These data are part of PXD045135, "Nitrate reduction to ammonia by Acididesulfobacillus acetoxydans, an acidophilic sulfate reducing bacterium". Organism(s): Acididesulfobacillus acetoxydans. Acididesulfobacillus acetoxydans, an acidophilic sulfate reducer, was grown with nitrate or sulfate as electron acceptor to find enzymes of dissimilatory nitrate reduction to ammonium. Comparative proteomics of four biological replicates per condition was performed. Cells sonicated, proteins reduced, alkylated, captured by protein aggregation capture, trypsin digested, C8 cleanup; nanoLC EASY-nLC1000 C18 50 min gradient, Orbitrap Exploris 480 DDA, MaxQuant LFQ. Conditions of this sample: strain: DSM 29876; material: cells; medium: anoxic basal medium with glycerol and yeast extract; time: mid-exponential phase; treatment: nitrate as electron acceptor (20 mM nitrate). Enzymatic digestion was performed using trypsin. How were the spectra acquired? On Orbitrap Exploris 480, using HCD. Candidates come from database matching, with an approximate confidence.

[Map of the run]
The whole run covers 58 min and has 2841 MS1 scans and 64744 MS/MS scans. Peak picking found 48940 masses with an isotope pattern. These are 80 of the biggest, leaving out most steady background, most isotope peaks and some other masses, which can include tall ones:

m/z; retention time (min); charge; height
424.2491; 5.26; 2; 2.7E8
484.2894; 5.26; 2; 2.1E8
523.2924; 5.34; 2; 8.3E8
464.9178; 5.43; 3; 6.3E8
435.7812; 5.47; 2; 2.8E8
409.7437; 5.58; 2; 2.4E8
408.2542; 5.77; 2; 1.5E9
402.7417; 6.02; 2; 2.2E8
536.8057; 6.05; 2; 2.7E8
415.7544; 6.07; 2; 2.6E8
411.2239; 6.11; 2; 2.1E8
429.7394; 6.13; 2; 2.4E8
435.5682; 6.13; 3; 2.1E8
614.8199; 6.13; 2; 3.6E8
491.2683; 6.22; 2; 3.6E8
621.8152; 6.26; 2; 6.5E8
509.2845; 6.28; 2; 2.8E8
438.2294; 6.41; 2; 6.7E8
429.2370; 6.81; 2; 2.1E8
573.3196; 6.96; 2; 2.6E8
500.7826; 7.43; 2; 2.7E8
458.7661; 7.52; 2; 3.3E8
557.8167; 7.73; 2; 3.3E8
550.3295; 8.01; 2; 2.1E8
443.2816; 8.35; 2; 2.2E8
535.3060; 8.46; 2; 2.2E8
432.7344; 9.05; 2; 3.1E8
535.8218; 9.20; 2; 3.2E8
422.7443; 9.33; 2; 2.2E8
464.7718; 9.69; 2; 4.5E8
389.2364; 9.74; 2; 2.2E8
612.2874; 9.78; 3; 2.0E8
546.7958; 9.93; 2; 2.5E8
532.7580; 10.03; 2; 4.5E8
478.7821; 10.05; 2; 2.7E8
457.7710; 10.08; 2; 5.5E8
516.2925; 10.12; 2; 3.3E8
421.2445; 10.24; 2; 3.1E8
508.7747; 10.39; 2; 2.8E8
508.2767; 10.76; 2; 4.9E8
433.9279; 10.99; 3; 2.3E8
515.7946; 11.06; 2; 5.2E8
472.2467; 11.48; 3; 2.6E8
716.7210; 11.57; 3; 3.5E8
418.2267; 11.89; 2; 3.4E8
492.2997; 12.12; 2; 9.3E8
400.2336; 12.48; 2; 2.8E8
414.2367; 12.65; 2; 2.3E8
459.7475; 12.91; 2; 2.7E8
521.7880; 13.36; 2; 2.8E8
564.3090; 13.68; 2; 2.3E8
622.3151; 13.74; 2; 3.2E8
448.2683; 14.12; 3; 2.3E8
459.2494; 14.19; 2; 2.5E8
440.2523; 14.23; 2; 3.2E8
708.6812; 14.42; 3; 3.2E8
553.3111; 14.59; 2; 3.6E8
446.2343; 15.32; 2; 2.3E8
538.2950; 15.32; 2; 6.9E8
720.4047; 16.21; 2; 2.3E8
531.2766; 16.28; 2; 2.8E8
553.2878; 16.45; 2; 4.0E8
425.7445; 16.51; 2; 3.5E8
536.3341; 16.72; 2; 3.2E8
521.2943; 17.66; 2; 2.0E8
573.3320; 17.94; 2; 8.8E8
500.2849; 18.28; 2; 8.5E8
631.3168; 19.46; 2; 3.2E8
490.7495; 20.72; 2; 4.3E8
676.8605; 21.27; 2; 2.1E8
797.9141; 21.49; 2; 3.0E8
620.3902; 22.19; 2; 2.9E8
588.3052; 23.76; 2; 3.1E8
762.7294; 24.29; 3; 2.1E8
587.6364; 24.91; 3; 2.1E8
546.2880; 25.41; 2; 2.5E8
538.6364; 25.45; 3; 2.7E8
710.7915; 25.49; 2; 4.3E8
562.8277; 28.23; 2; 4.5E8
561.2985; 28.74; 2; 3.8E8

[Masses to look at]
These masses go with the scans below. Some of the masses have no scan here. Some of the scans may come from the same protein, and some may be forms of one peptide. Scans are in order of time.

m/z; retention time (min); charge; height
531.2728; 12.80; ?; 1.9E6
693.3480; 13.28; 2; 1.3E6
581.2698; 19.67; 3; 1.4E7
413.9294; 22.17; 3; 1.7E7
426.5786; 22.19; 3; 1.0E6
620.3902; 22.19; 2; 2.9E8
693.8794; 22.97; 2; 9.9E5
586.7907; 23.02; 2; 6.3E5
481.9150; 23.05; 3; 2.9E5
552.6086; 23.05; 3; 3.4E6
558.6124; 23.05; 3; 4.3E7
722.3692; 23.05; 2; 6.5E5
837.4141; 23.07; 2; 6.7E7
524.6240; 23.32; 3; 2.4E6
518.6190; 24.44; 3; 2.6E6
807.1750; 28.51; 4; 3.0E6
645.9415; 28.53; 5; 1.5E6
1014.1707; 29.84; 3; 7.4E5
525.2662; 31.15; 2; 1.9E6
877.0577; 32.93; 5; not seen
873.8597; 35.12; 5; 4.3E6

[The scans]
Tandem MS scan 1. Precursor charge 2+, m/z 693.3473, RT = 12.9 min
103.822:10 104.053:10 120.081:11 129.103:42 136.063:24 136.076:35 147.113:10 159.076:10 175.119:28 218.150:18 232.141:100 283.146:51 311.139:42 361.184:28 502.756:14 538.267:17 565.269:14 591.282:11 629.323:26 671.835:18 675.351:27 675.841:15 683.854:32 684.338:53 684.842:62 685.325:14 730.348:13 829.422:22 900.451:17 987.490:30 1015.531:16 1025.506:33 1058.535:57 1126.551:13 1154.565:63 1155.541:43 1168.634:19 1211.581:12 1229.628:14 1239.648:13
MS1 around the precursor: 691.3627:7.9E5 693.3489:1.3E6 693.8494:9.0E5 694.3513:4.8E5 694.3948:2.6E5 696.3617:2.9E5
Rank 1: YFASAVRTEEGR
Estimated probability: 0.99
From: Aldehyde dehydrogenase B (DEACI_0771, A0A8S0WW96)
Peak labels:
- y1, 175.119
- y2, 232.141
- y3, 361.184
- y5, 591.282
- y9²⁺, 502.756
- b2, 311.139
- b9, 1025.506
- b10, 1154.565
- b11, 1211.581
- y6-NH3, 730.348
- y7-NH3, 829.422
- y8-NH3, 900.451
- y9-NH3, 987.490
- y10-NH3, 1058.535
- a2, 283.146
- a10, 1126.551
- precursor-H2O²⁺, 684.338
- precursor-NH3²⁺, 684.842
- internal AS, 159.076
- imm(F), 120.081
- imm(Y), 136.076

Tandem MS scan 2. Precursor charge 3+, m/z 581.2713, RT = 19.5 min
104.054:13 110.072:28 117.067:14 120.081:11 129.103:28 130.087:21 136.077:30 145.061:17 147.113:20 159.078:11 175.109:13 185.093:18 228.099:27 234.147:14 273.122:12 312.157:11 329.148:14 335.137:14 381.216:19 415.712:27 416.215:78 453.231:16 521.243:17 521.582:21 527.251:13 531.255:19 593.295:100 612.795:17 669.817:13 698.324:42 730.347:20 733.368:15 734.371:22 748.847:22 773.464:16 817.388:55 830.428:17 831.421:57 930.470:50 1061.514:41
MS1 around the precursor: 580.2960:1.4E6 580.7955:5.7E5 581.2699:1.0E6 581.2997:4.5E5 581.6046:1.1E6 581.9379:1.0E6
Rank 1: GSTTGNYMLSHPDFSK
Estimated probability: 0.99
From: Aldehyde dehydrogenase B (DEACI_0771, A0A8S0WW96)
Peak labels:
- y1, 147.113
- y2, 234.147
- y3, 381.216
- y5, 593.295
- y6, 730.347
- y7, 817.388
- y8, 930.470
- y9, 1061.514
- y9²⁺, 531.255
- y10²⁺, 612.795
- y11²⁺, 669.817
- y12²⁺, 698.324
- y13²⁺, 748.847
- b2, 145.061
- y1-H2O, 129.103
- y1-NH3, 130.087
- b3-H2O, 228.099
- b4-H2O, 329.148
- a2, 117.067
- internal TG, 159.078
- internal TGN, 273.122
- internal GNY, 335.137
- imm(M), 104.054
- imm(H), 110.072
- imm(F), 120.081
- imm(Y), 136.077

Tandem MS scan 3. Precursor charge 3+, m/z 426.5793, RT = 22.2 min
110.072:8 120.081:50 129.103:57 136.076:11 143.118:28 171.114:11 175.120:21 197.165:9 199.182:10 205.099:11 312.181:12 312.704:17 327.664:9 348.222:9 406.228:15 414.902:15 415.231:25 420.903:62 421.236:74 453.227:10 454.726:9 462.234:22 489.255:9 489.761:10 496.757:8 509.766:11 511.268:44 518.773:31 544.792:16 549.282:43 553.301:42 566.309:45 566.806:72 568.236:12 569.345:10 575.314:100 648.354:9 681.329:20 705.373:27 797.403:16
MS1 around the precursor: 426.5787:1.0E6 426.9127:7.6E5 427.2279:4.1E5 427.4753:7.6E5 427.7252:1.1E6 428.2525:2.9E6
Rank 1: none found

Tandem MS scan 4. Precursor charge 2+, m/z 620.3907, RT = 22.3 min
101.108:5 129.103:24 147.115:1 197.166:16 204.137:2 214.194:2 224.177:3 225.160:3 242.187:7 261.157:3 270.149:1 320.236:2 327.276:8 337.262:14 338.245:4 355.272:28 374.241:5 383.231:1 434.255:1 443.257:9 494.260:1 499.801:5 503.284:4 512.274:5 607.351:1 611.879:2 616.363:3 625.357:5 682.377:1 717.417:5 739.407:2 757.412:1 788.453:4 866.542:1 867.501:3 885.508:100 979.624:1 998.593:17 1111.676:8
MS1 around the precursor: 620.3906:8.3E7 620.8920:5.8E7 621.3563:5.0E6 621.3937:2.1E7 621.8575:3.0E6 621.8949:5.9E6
Rank 1: KLIPATLELGGK
Estimated probability: 0.99
From: Aldehyde dehydrogenase B (DEACI_0771, A0A8S0WW96)
Peak labels:
- y1, 147.115
- y2, 204.137
- y3, 261.157
- y4, 374.241
- y5, 503.284
- y6, 616.363
- y7, 717.417
- y8, 788.453
- y9, 885.508
- y9²⁺, 443.257
- y10, 998.593
- y10²⁺, 499.801
- y11, 1111.676
- b2, 242.187
- b3, 355.272
- b8, 866.542
- b9, 979.624
- y1-H2O, 129.103
- y9-H2O, 867.501
- y9-H2O²⁺, 434.255
- b2-H2O, 224.177
- b2-NH3, 225.160
- b3-H2O, 337.262
- b3-NH3, 338.245
- a1, 101.108
- a2, 214.194
- a3, 327.276
- precursor-NH3²⁺, 611.879
- internal IPAT, 383.231
- internal PATLE, 512.274
- internal PATLEL, 625.357

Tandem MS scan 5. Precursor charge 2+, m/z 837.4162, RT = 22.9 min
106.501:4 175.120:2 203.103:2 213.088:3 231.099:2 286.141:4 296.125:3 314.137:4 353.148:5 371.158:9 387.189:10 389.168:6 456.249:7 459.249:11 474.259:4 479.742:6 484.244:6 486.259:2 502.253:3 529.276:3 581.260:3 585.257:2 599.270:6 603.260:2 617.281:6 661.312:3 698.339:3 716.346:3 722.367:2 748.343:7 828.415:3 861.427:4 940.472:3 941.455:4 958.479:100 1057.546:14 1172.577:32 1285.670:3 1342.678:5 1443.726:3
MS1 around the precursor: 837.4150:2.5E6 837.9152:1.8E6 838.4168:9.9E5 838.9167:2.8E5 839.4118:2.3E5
Rank 1: ETTGIDVPLSSDHFR
Estimated probability: 0.99
From: Aldehyde dehydrogenase B (DEACI_0771, A0A8S0WW96)
Peak labels:
- y1, 175.120
- y3, 459.249
- y5, 661.312
- y6, 748.343
- y7, 861.427
- y8, 958.479
- y8²⁺, 479.742
- y9, 1057.546
- y9²⁺, 529.276
- y10, 1172.577
- y11, 1285.670
- y12, 1342.678
- y13, 1443.726
- y13²⁺, 722.367
- b2, 231.099
- b4, 389.168
- b5, 502.253
- b6, 617.281
- b7, 716.346
- y8-H2O, 940.472
- y8-NH3, 941.455
- b2-H2O, 213.088
- b3-H2O, 314.137
- b4-H2O, 371.158
- b5-H2O, 484.244
- b6-H2O, 599.270
- b7-H2O, 698.339
- a2, 203.103
- a5, 474.259
- precursor-H2O²⁺, 828.415
- internal GID, 286.141
- internal TGID, 387.189

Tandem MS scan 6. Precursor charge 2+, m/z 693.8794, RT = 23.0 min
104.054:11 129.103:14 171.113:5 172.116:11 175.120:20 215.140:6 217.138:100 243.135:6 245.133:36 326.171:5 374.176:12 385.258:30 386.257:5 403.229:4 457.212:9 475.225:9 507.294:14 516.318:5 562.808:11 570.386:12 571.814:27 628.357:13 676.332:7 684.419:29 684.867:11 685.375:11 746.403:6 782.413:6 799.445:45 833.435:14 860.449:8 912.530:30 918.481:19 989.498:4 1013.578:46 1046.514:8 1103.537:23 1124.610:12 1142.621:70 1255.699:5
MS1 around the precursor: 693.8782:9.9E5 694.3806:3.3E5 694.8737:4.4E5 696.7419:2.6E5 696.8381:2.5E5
Rank 1: MIETLDNGKPIR
Estimated probability: 0.99
From: Aldehyde dehydrogenase B (DEACI_0771, A0A8S0WW96)
Peak labels:
- y1, 175.120
- y3, 385.258
- y6, 684.419
- y7, 799.445
- y8, 912.530
- y9, 1013.578
- y9²⁺, 507.294
- y10, 1142.621
- y10²⁺, 571.814
- y11, 1255.699
- y11²⁺, 628.357
- b2, 245.133
- b3, 374.176
- b4, 475.225
- y7-NH3, 782.413
- y10-H2O, 1124.610
- y10-H2O²⁺, 562.808
- b4-H2O, 457.212
- a2, 217.138
- precursor-H2O²⁺, 684.867
- internal TL, 215.140
- internal IE, 243.135
- imm(M), 104.054

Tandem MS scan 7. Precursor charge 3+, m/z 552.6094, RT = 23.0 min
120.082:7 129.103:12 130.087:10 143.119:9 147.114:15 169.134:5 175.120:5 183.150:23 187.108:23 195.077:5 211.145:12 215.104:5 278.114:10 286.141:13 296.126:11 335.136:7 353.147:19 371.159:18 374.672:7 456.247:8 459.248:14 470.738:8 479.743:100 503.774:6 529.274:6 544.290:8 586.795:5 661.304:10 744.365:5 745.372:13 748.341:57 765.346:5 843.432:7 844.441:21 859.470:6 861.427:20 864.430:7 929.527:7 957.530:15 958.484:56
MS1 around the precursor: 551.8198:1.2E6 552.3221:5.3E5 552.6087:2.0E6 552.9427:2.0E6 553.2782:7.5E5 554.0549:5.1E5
Against scan 5, the neutral mass is about 18.01 Da lighter. The peaks in common include that scan's y1, y3, y5, y6, y7, y8, y8²⁺ and y9²⁺. Shifted by that mass: scan 5's b4 to 371.159.
Rank 1: [-18.0106]-ETTGIDVPLSSDHFR
Estimated probability: 0.75
From: Aldehyde dehydrogenase B (DEACI_0771, A0A8S0WW96), if the peptide is right
Peak labels:
- y1, 175.120
- y3, 459.248
- y5, 661.304
- y6, 748.341
- y6²⁺, 374.672
- y7, 861.427
- y8, 958.484
- y8²⁺, 479.743
- y9²⁺, 529.274
- y10²⁺, 586.795
- b4, 371.159
- y8-H2O²⁺, 470.738
- b2-H2O, 195.077
- b3-H2O, 296.126
- b4-H2O, 353.147
- a3, 286.141
- internal PL-CO, 183.150
- internal DV-CO, 187.108
- internal PL, 211.145
- internal DV, 215.104
- imm(F), 120.082

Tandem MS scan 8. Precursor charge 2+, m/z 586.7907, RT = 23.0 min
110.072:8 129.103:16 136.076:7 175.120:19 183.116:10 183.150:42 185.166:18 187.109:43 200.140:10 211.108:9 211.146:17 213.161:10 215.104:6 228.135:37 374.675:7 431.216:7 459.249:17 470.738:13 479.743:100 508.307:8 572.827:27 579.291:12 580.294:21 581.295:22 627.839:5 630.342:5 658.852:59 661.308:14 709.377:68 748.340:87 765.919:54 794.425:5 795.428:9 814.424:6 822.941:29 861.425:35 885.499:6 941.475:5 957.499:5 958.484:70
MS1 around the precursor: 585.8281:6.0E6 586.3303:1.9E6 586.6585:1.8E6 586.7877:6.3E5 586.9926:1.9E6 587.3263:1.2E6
Relative to scan 5, this peptide measures about 501.25 Da lighter. Recurring here: that scan's y1, y3, y5, y6, y7, y8 and y8²⁺.
Rank 1: DVPLSSDHFR
Estimated probability: 0.99
From: Aldehyde dehydrogenase B (DEACI_0771, A0A8S0WW96)
Peak labels:
- y1, 175.120
- y3, 459.249
- y5, 661.308
- y6, 748.340
- y6²⁺, 374.675
- y7, 861.425
- y7²⁺, 431.216
- y8, 958.484
- y8²⁺, 479.743
- b2, 215.104
- y8-H2O²⁺, 470.738
- b6-H2O, 581.295
- a2, 187.109
- internal PL-CO, 183.150
- internal PL, 211.146
- imm(H), 110.072

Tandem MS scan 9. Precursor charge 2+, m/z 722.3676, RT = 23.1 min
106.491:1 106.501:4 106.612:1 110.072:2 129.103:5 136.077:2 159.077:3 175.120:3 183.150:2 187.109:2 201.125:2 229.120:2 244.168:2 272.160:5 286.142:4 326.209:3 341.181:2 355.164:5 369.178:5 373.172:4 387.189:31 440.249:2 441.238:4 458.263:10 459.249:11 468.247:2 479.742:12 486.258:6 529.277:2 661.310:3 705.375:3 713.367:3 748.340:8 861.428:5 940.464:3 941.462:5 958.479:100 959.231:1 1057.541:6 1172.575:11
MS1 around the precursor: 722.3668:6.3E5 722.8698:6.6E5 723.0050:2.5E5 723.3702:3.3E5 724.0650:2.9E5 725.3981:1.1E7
Against scan 5, this peptide measures about 230.10 Da lighter. The two peak together, so the shorter may have broken off the longer in the ion source. Recurring here: that scan's y5, y6, y7, y8, y8²⁺, y9, y9²⁺ and y10. Shifted by that mass: scan 5's b5 to 272.160 (b3 here), b6 to 387.189 (b4 here), b7 to 486.258 (b5 here).
Rank 1: TGIDVPLSSDHFR
Estimated probability: 0.99
From: Aldehyde dehydrogenase B (DEACI_0771, A0A8S0WW96)
Peak labels:
- y1, 175.120
- y3, 459.249
- y5, 661.310
- y6, 748.340
- y7, 861.428
- y8, 958.479
- y8²⁺, 479.742
- y9, 1057.541
- y9²⁺, 529.277
- y10, 1172.575
- b2, 159.077
- b3, 272.160
- b4, 387.189
- b5, 486.258
- y3-H2O, 441.238
- y8-H2O, 940.464
- b4-H2O, 369.178
- b5-H2O, 468.247
- a3, 244.168
- a5, 458.263
- precursor-H2O²⁺, 713.367
- internal LS, 201.125
- internal ID, 229.120
- internal GID, 286.142
- imm(H), 110.072

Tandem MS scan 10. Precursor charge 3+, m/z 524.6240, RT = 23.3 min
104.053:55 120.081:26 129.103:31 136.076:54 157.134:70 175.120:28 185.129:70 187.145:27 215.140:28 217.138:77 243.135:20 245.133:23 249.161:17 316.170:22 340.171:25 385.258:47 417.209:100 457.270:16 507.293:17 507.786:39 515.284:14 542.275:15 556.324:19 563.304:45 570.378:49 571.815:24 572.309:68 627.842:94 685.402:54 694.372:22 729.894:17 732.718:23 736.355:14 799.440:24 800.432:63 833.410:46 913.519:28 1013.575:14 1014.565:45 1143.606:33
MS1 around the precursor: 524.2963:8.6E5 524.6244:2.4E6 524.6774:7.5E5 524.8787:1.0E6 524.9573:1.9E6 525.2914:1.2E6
Rank 1: LAMIETLDN[+0.9840]GKPIR
Estimated probability: 0.99
From: Aldehyde dehydrogenase B (DEACI_0771, A0A8S0WW96)
Peak labels:
- y1, 175.120
- y3, 385.258
- y5, 570.378
- y6, 685.402
- y7, 800.432
- y8, 913.519
- y8²⁺, 457.270
- y9, 1014.565
- y9²⁺, 507.786
- y10, 1143.606
- y10²⁺, 572.309
- y12²⁺, 694.372
- y13²⁺, 729.894
- b2, 185.129
- b3, 316.170
- y10-H2O²⁺, 563.304
- a2, 157.134
- internal TL-CO, 187.145
- internal TL, 215.140
- internal MI-CO, 217.138
- internal IE, 243.135
- internal MI, 245.133
- imm(M), 104.053

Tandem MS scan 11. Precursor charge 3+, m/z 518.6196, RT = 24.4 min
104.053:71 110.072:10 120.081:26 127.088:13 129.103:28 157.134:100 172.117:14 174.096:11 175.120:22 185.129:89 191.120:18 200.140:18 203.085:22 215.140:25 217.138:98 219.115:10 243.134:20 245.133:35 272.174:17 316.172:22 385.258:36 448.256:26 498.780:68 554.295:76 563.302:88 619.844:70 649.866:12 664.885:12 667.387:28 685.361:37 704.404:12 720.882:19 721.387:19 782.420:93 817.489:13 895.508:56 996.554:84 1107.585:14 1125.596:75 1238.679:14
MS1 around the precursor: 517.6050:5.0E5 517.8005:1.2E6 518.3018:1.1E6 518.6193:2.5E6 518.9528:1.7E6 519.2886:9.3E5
Compared with scan 10, the neutral mass is about 18.01 Da lighter. Recurring here: that scan's b2, b3, y1 and y3. Moved by the same mass, divided by the ion's charge: that scan's y6 to 667.387, y7 to 782.420, y8 to 895.508, y8²⁺ to 448.256, y9 to 996.554.
Rank 1: LAMIETLDN[-17.0265]GKPIR
Estimated probability: 0.75
From: Aldehyde dehydrogenase B (DEACI_0771, A0A8S0WW96), if the peptide is right
Peak labels:
- y1, 175.120
- y3, 385.258
- y6, 667.387
- y7, 782.420
- y8, 895.508
- y8²⁺, 448.256
- y9, 996.554
- y9²⁺, 498.780
- y10, 1125.596
- y10²⁺, 563.302
- y11, 1238.679
- y11²⁺, 619.844
- y12²⁺, 685.361
- y13²⁺, 720.882
- b2, 185.129
- b3, 316.172
- y10-H2O, 1107.585
- y10-H2O²⁺, 554.295
- a2, 157.134
- internal AM, 203.085
- internal TL, 215.140
- internal MI-CO, 217.138
- internal IE, 243.134
- internal MI, 245.133
- imm(M), 104.053
- y13²⁺ 13C, 721.387

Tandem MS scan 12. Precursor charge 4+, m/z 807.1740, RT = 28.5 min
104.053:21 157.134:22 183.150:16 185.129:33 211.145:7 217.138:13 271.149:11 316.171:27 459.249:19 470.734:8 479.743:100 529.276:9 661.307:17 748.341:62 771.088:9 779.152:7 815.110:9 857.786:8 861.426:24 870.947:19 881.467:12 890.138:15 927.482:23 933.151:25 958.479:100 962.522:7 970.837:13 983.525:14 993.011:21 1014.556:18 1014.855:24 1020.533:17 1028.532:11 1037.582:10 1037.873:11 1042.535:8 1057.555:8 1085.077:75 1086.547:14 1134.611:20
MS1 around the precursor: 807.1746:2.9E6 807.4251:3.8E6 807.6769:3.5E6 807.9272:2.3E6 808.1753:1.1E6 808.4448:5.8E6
Relative to scan 5, this peptide measures about 1551.85 Da heavier. Recurring here: scan 5's y3, y5, y6, y7, y8, y8²⁺, y9 and y9²⁺.
Rank 1: LAMIETLDNGKPIRETTGIDVPLSSDHFR
Estimated probability: 0.90
From: Aldehyde dehydrogenase B (DEACI_0771, A0A8S0WW96)
Peak labels:
- y3, 459.249
- y5, 661.307
- y6, 748.341
- y7, 861.426
- y8, 958.479
- y8²⁺, 479.743
- y9, 1057.555
- y9²⁺, 529.276
- y18²⁺, 1020.533
- y24³⁺, 890.138
- y25³⁺, 933.151
- y26³⁺, 970.837
- b2, 185.129
- b3, 316.171
- b20²⁺, 1085.077
- b21²⁺, 1134.611
- y8-H2O²⁺, 470.734
- a2, 157.134
- internal PI-CO, 183.150
- internal PI, 211.145
- imm(M), 104.053

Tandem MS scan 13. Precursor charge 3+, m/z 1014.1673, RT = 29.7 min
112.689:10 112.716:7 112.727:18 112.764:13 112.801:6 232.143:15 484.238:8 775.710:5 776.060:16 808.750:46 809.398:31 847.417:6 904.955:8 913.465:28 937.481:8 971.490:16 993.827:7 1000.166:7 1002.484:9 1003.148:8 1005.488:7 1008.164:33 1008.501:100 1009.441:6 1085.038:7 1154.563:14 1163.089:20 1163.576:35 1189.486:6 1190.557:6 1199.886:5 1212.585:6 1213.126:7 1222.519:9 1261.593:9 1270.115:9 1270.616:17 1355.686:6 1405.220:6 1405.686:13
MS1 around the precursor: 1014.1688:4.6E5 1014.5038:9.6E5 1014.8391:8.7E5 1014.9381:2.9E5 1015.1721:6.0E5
Compared with scan 5, the neutral mass is about 1366.66 Da heavier. Shifted by that mass, divided by the ion's charge: scan 5's y8²⁺ to 1163.089 (y20²⁺ here), y9²⁺ to 1212.585 (y21²⁺ here), y13²⁺ to 1405.686 (y25²⁺ here).
Rank 1: ETTGIDVPLSSDHFRYFASAVRTEEGR
Estimated probability: 0.60
From: Aldehyde dehydrogenase B (DEACI_0771, A0A8S0WW96), if the peptide is right
Peak labels:
- y2, 232.143
- y15²⁺, 913.465
- y20²⁺, 1163.089
- y21²⁺, 1212.585
- y22²⁺, 1270.115
- y25²⁺, 1405.686
- y15-NH3²⁺, 904.955
- y17-H2O²⁺, 1005.488
- y20-NH3²⁺, 1154.563
- y22-NH3²⁺, 1261.593
- b5-H2O, 484.238
- precursor-H2O³⁺, 1008.164
- precursor-NH3³⁺, 1008.501
- y22²⁺ 13C, 1270.616

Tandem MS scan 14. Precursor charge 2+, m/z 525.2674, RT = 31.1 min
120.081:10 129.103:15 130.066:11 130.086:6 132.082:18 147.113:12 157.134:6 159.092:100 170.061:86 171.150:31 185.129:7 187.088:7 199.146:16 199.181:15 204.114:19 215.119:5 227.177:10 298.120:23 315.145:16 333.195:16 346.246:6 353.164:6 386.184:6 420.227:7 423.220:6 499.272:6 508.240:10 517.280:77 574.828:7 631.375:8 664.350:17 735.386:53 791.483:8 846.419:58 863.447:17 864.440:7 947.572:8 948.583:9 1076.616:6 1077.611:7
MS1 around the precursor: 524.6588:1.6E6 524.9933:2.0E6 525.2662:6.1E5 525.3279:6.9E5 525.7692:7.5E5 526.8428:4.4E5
Rank 1: WQAFPSWK
Estimated probability: 0.99
From: Aldehyde dehydrogenase B (DEACI_0771, A0A8S0WW96)
Peak labels:
- y1, 147.113
- y2, 333.195
- y3, 420.227
- y4, 517.280
- y5, 664.350
- y6, 735.386
- y7, 863.447
- b2, 315.145
- b3, 386.184
- y1-H2O, 129.103
- y1-NH3, 130.086
- y4-H2O, 499.272
- y7-NH3, 846.419
- y7-H2O²⁺, 423.220
- b2-NH3, 298.120
- imm(F), 120.081
- imm(W), 159.092

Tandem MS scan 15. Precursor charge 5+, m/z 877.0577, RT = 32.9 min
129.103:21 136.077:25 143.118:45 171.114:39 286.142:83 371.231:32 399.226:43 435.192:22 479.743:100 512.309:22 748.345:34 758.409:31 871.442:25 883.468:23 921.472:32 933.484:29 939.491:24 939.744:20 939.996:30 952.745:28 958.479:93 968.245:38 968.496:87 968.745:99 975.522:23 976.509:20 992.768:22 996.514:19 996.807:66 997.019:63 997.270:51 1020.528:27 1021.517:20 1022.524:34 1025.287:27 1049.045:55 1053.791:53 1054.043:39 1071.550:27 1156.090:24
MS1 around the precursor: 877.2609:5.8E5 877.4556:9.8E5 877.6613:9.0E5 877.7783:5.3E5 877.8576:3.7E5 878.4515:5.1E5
Against scan 12, the neutral mass is about 1155.59 Da heavier. The peaks in common include that scan's y6, y8, y8²⁺ and y18²⁺.
Rank 1: VADLIDANAEKLAM[+15.9949]IETLDNGKPIRETTGIDVPLSSDHFR
Estimated probability: 0.60
From: Aldehyde dehydrogenase B (DEACI_0771, A0A8S0WW96), if the peptide is right
Peak labels:
- y6, 748.345
- y8, 958.479
- y8²⁺, 479.743
- y18²⁺, 1020.528
- b2, 171.114
- b3, 286.142
- b4, 399.226
- b5, 512.309
- b9, 883.468
- a2, 143.118
- a4, 371.231

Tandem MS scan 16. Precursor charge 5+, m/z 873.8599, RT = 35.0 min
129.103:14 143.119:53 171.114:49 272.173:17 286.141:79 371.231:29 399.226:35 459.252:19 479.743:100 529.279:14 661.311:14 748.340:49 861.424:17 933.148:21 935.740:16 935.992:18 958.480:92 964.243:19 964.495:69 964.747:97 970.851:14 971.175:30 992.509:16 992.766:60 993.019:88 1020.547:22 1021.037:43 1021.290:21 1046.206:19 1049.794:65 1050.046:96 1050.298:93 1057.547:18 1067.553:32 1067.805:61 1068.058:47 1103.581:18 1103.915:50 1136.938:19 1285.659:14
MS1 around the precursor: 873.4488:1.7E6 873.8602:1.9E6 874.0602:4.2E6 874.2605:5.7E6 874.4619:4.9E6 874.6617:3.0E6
Compared with scan 12, this peptide measures about 1139.60 Da heavier. Recurring here: that scan's y6, y7, y8, y8²⁺, y9, y9²⁺, y25³⁺ and y26³⁺.
Rank 1: VADLIDANAEKLAMIETLDNGKPIRETTGIDVPLSSDHFR
Estimated probability: 0.90
From: Aldehyde dehydrogenase B (DEACI_0771, A0A8S0WW96)
Peak labels:
- y3, 459.252
- y5, 661.311
- y6, 748.340
- y7, 861.424
- y8, 958.480
- y8²⁺, 479.743
- y9, 1057.547
- y9²⁺, 529.279
- y11, 1285.659
- y25³⁺, 933.148
- y26³⁺, 970.851
- b2, 171.114
- b3, 286.141
- b4, 399.226
- b31³⁺, 1103.581
- a2, 143.119
- a4, 371.231
- b31³⁺ 13C, 1103.915

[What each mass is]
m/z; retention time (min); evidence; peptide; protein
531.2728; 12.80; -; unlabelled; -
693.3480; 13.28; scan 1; YFASAVRTEEGR; Aldehyde dehydrogenase B (A0A8S0WW96)
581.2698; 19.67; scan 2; GSTTGNYMLSHPDFSK; Aldehyde dehydrogenase B (A0A8S0WW96)
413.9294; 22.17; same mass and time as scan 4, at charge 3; KLIPATLELGGK; Aldehyde dehydrogenase B (A0A8S0WW96)
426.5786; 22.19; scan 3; unlabelled; -
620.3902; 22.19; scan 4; KLIPATLELGGK; Aldehyde dehydrogenase B (A0A8S0WW96)
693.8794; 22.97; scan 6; MIETLDNGKPIR; Aldehyde dehydrogenase B (A0A8S0WW96)
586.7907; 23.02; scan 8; DVPLSSDHFR; Aldehyde dehydrogenase B (A0A8S0WW96)
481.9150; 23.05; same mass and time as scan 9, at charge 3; TGIDVPLSSDHFR; Aldehyde dehydrogenase B (A0A8S0WW96)
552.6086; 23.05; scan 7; [-18.0106]-ETTGIDVPLSSDHFR (uncertain); Aldehyde dehydrogenase B (A0A8S0WW96), if the peptide is right
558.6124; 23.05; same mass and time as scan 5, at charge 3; ETTGIDVPLSSDHFR; Aldehyde dehydrogenase B (A0A8S0WW96)
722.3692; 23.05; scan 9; TGIDVPLSSDHFR; Aldehyde dehydrogenase B (A0A8S0WW96)
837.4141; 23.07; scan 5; ETTGIDVPLSSDHFR; Aldehyde dehydrogenase B (A0A8S0WW96)
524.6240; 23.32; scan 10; LAMIETLDN[+0.9840]GKPIR; Aldehyde dehydrogenase B (A0A8S0WW96)
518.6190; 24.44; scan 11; LAMIETLDN[-17.0265]GKPIR (uncertain); Aldehyde dehydrogenase B (A0A8S0WW96), if the peptide is right
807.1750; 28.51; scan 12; LAMIETLDNGKPIRETTGIDVPLSSDHFR; Aldehyde dehydrogenase B (A0A8S0WW96)
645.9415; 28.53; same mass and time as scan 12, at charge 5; LAMIETLDNGKPIRETTGIDVPLSSDHFR; Aldehyde dehydrogenase B (A0A8S0WW96)
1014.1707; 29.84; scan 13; ETTGIDVPLSSDHFRYFASAVRTEEGR (uncertain); Aldehyde dehydrogenase B (A0A8S0WW96), if the peptide is right
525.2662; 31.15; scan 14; WQAFPSWK; Aldehyde dehydrogenase B (A0A8S0WW96)
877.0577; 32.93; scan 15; VADLIDANAEKLAM[+15.9949]IETLDNGKPIRETTGIDVPLSSDHFR (uncertain); Aldehyde dehydrogenase B (A0A8S0WW96), if the peptide is right
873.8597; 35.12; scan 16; VADLIDANAEKLAMIETLDNGKPIRETTGIDVPLSSDHFR; Aldehyde dehydrogenase B (A0A8S0WW96)

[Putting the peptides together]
- Scans 1, 2, 4, 5, 6, 8, 9, 10, 12, 14 and 16: 11 peptides of Aldehyde dehydrogenase B (DEACI_0771, A0A8S0WW96). These scans cover residues 56-63, 77-128, 210-225 and 245-256 of its 491 residues. Scans 7, 11, 13 and 15 may belong here too.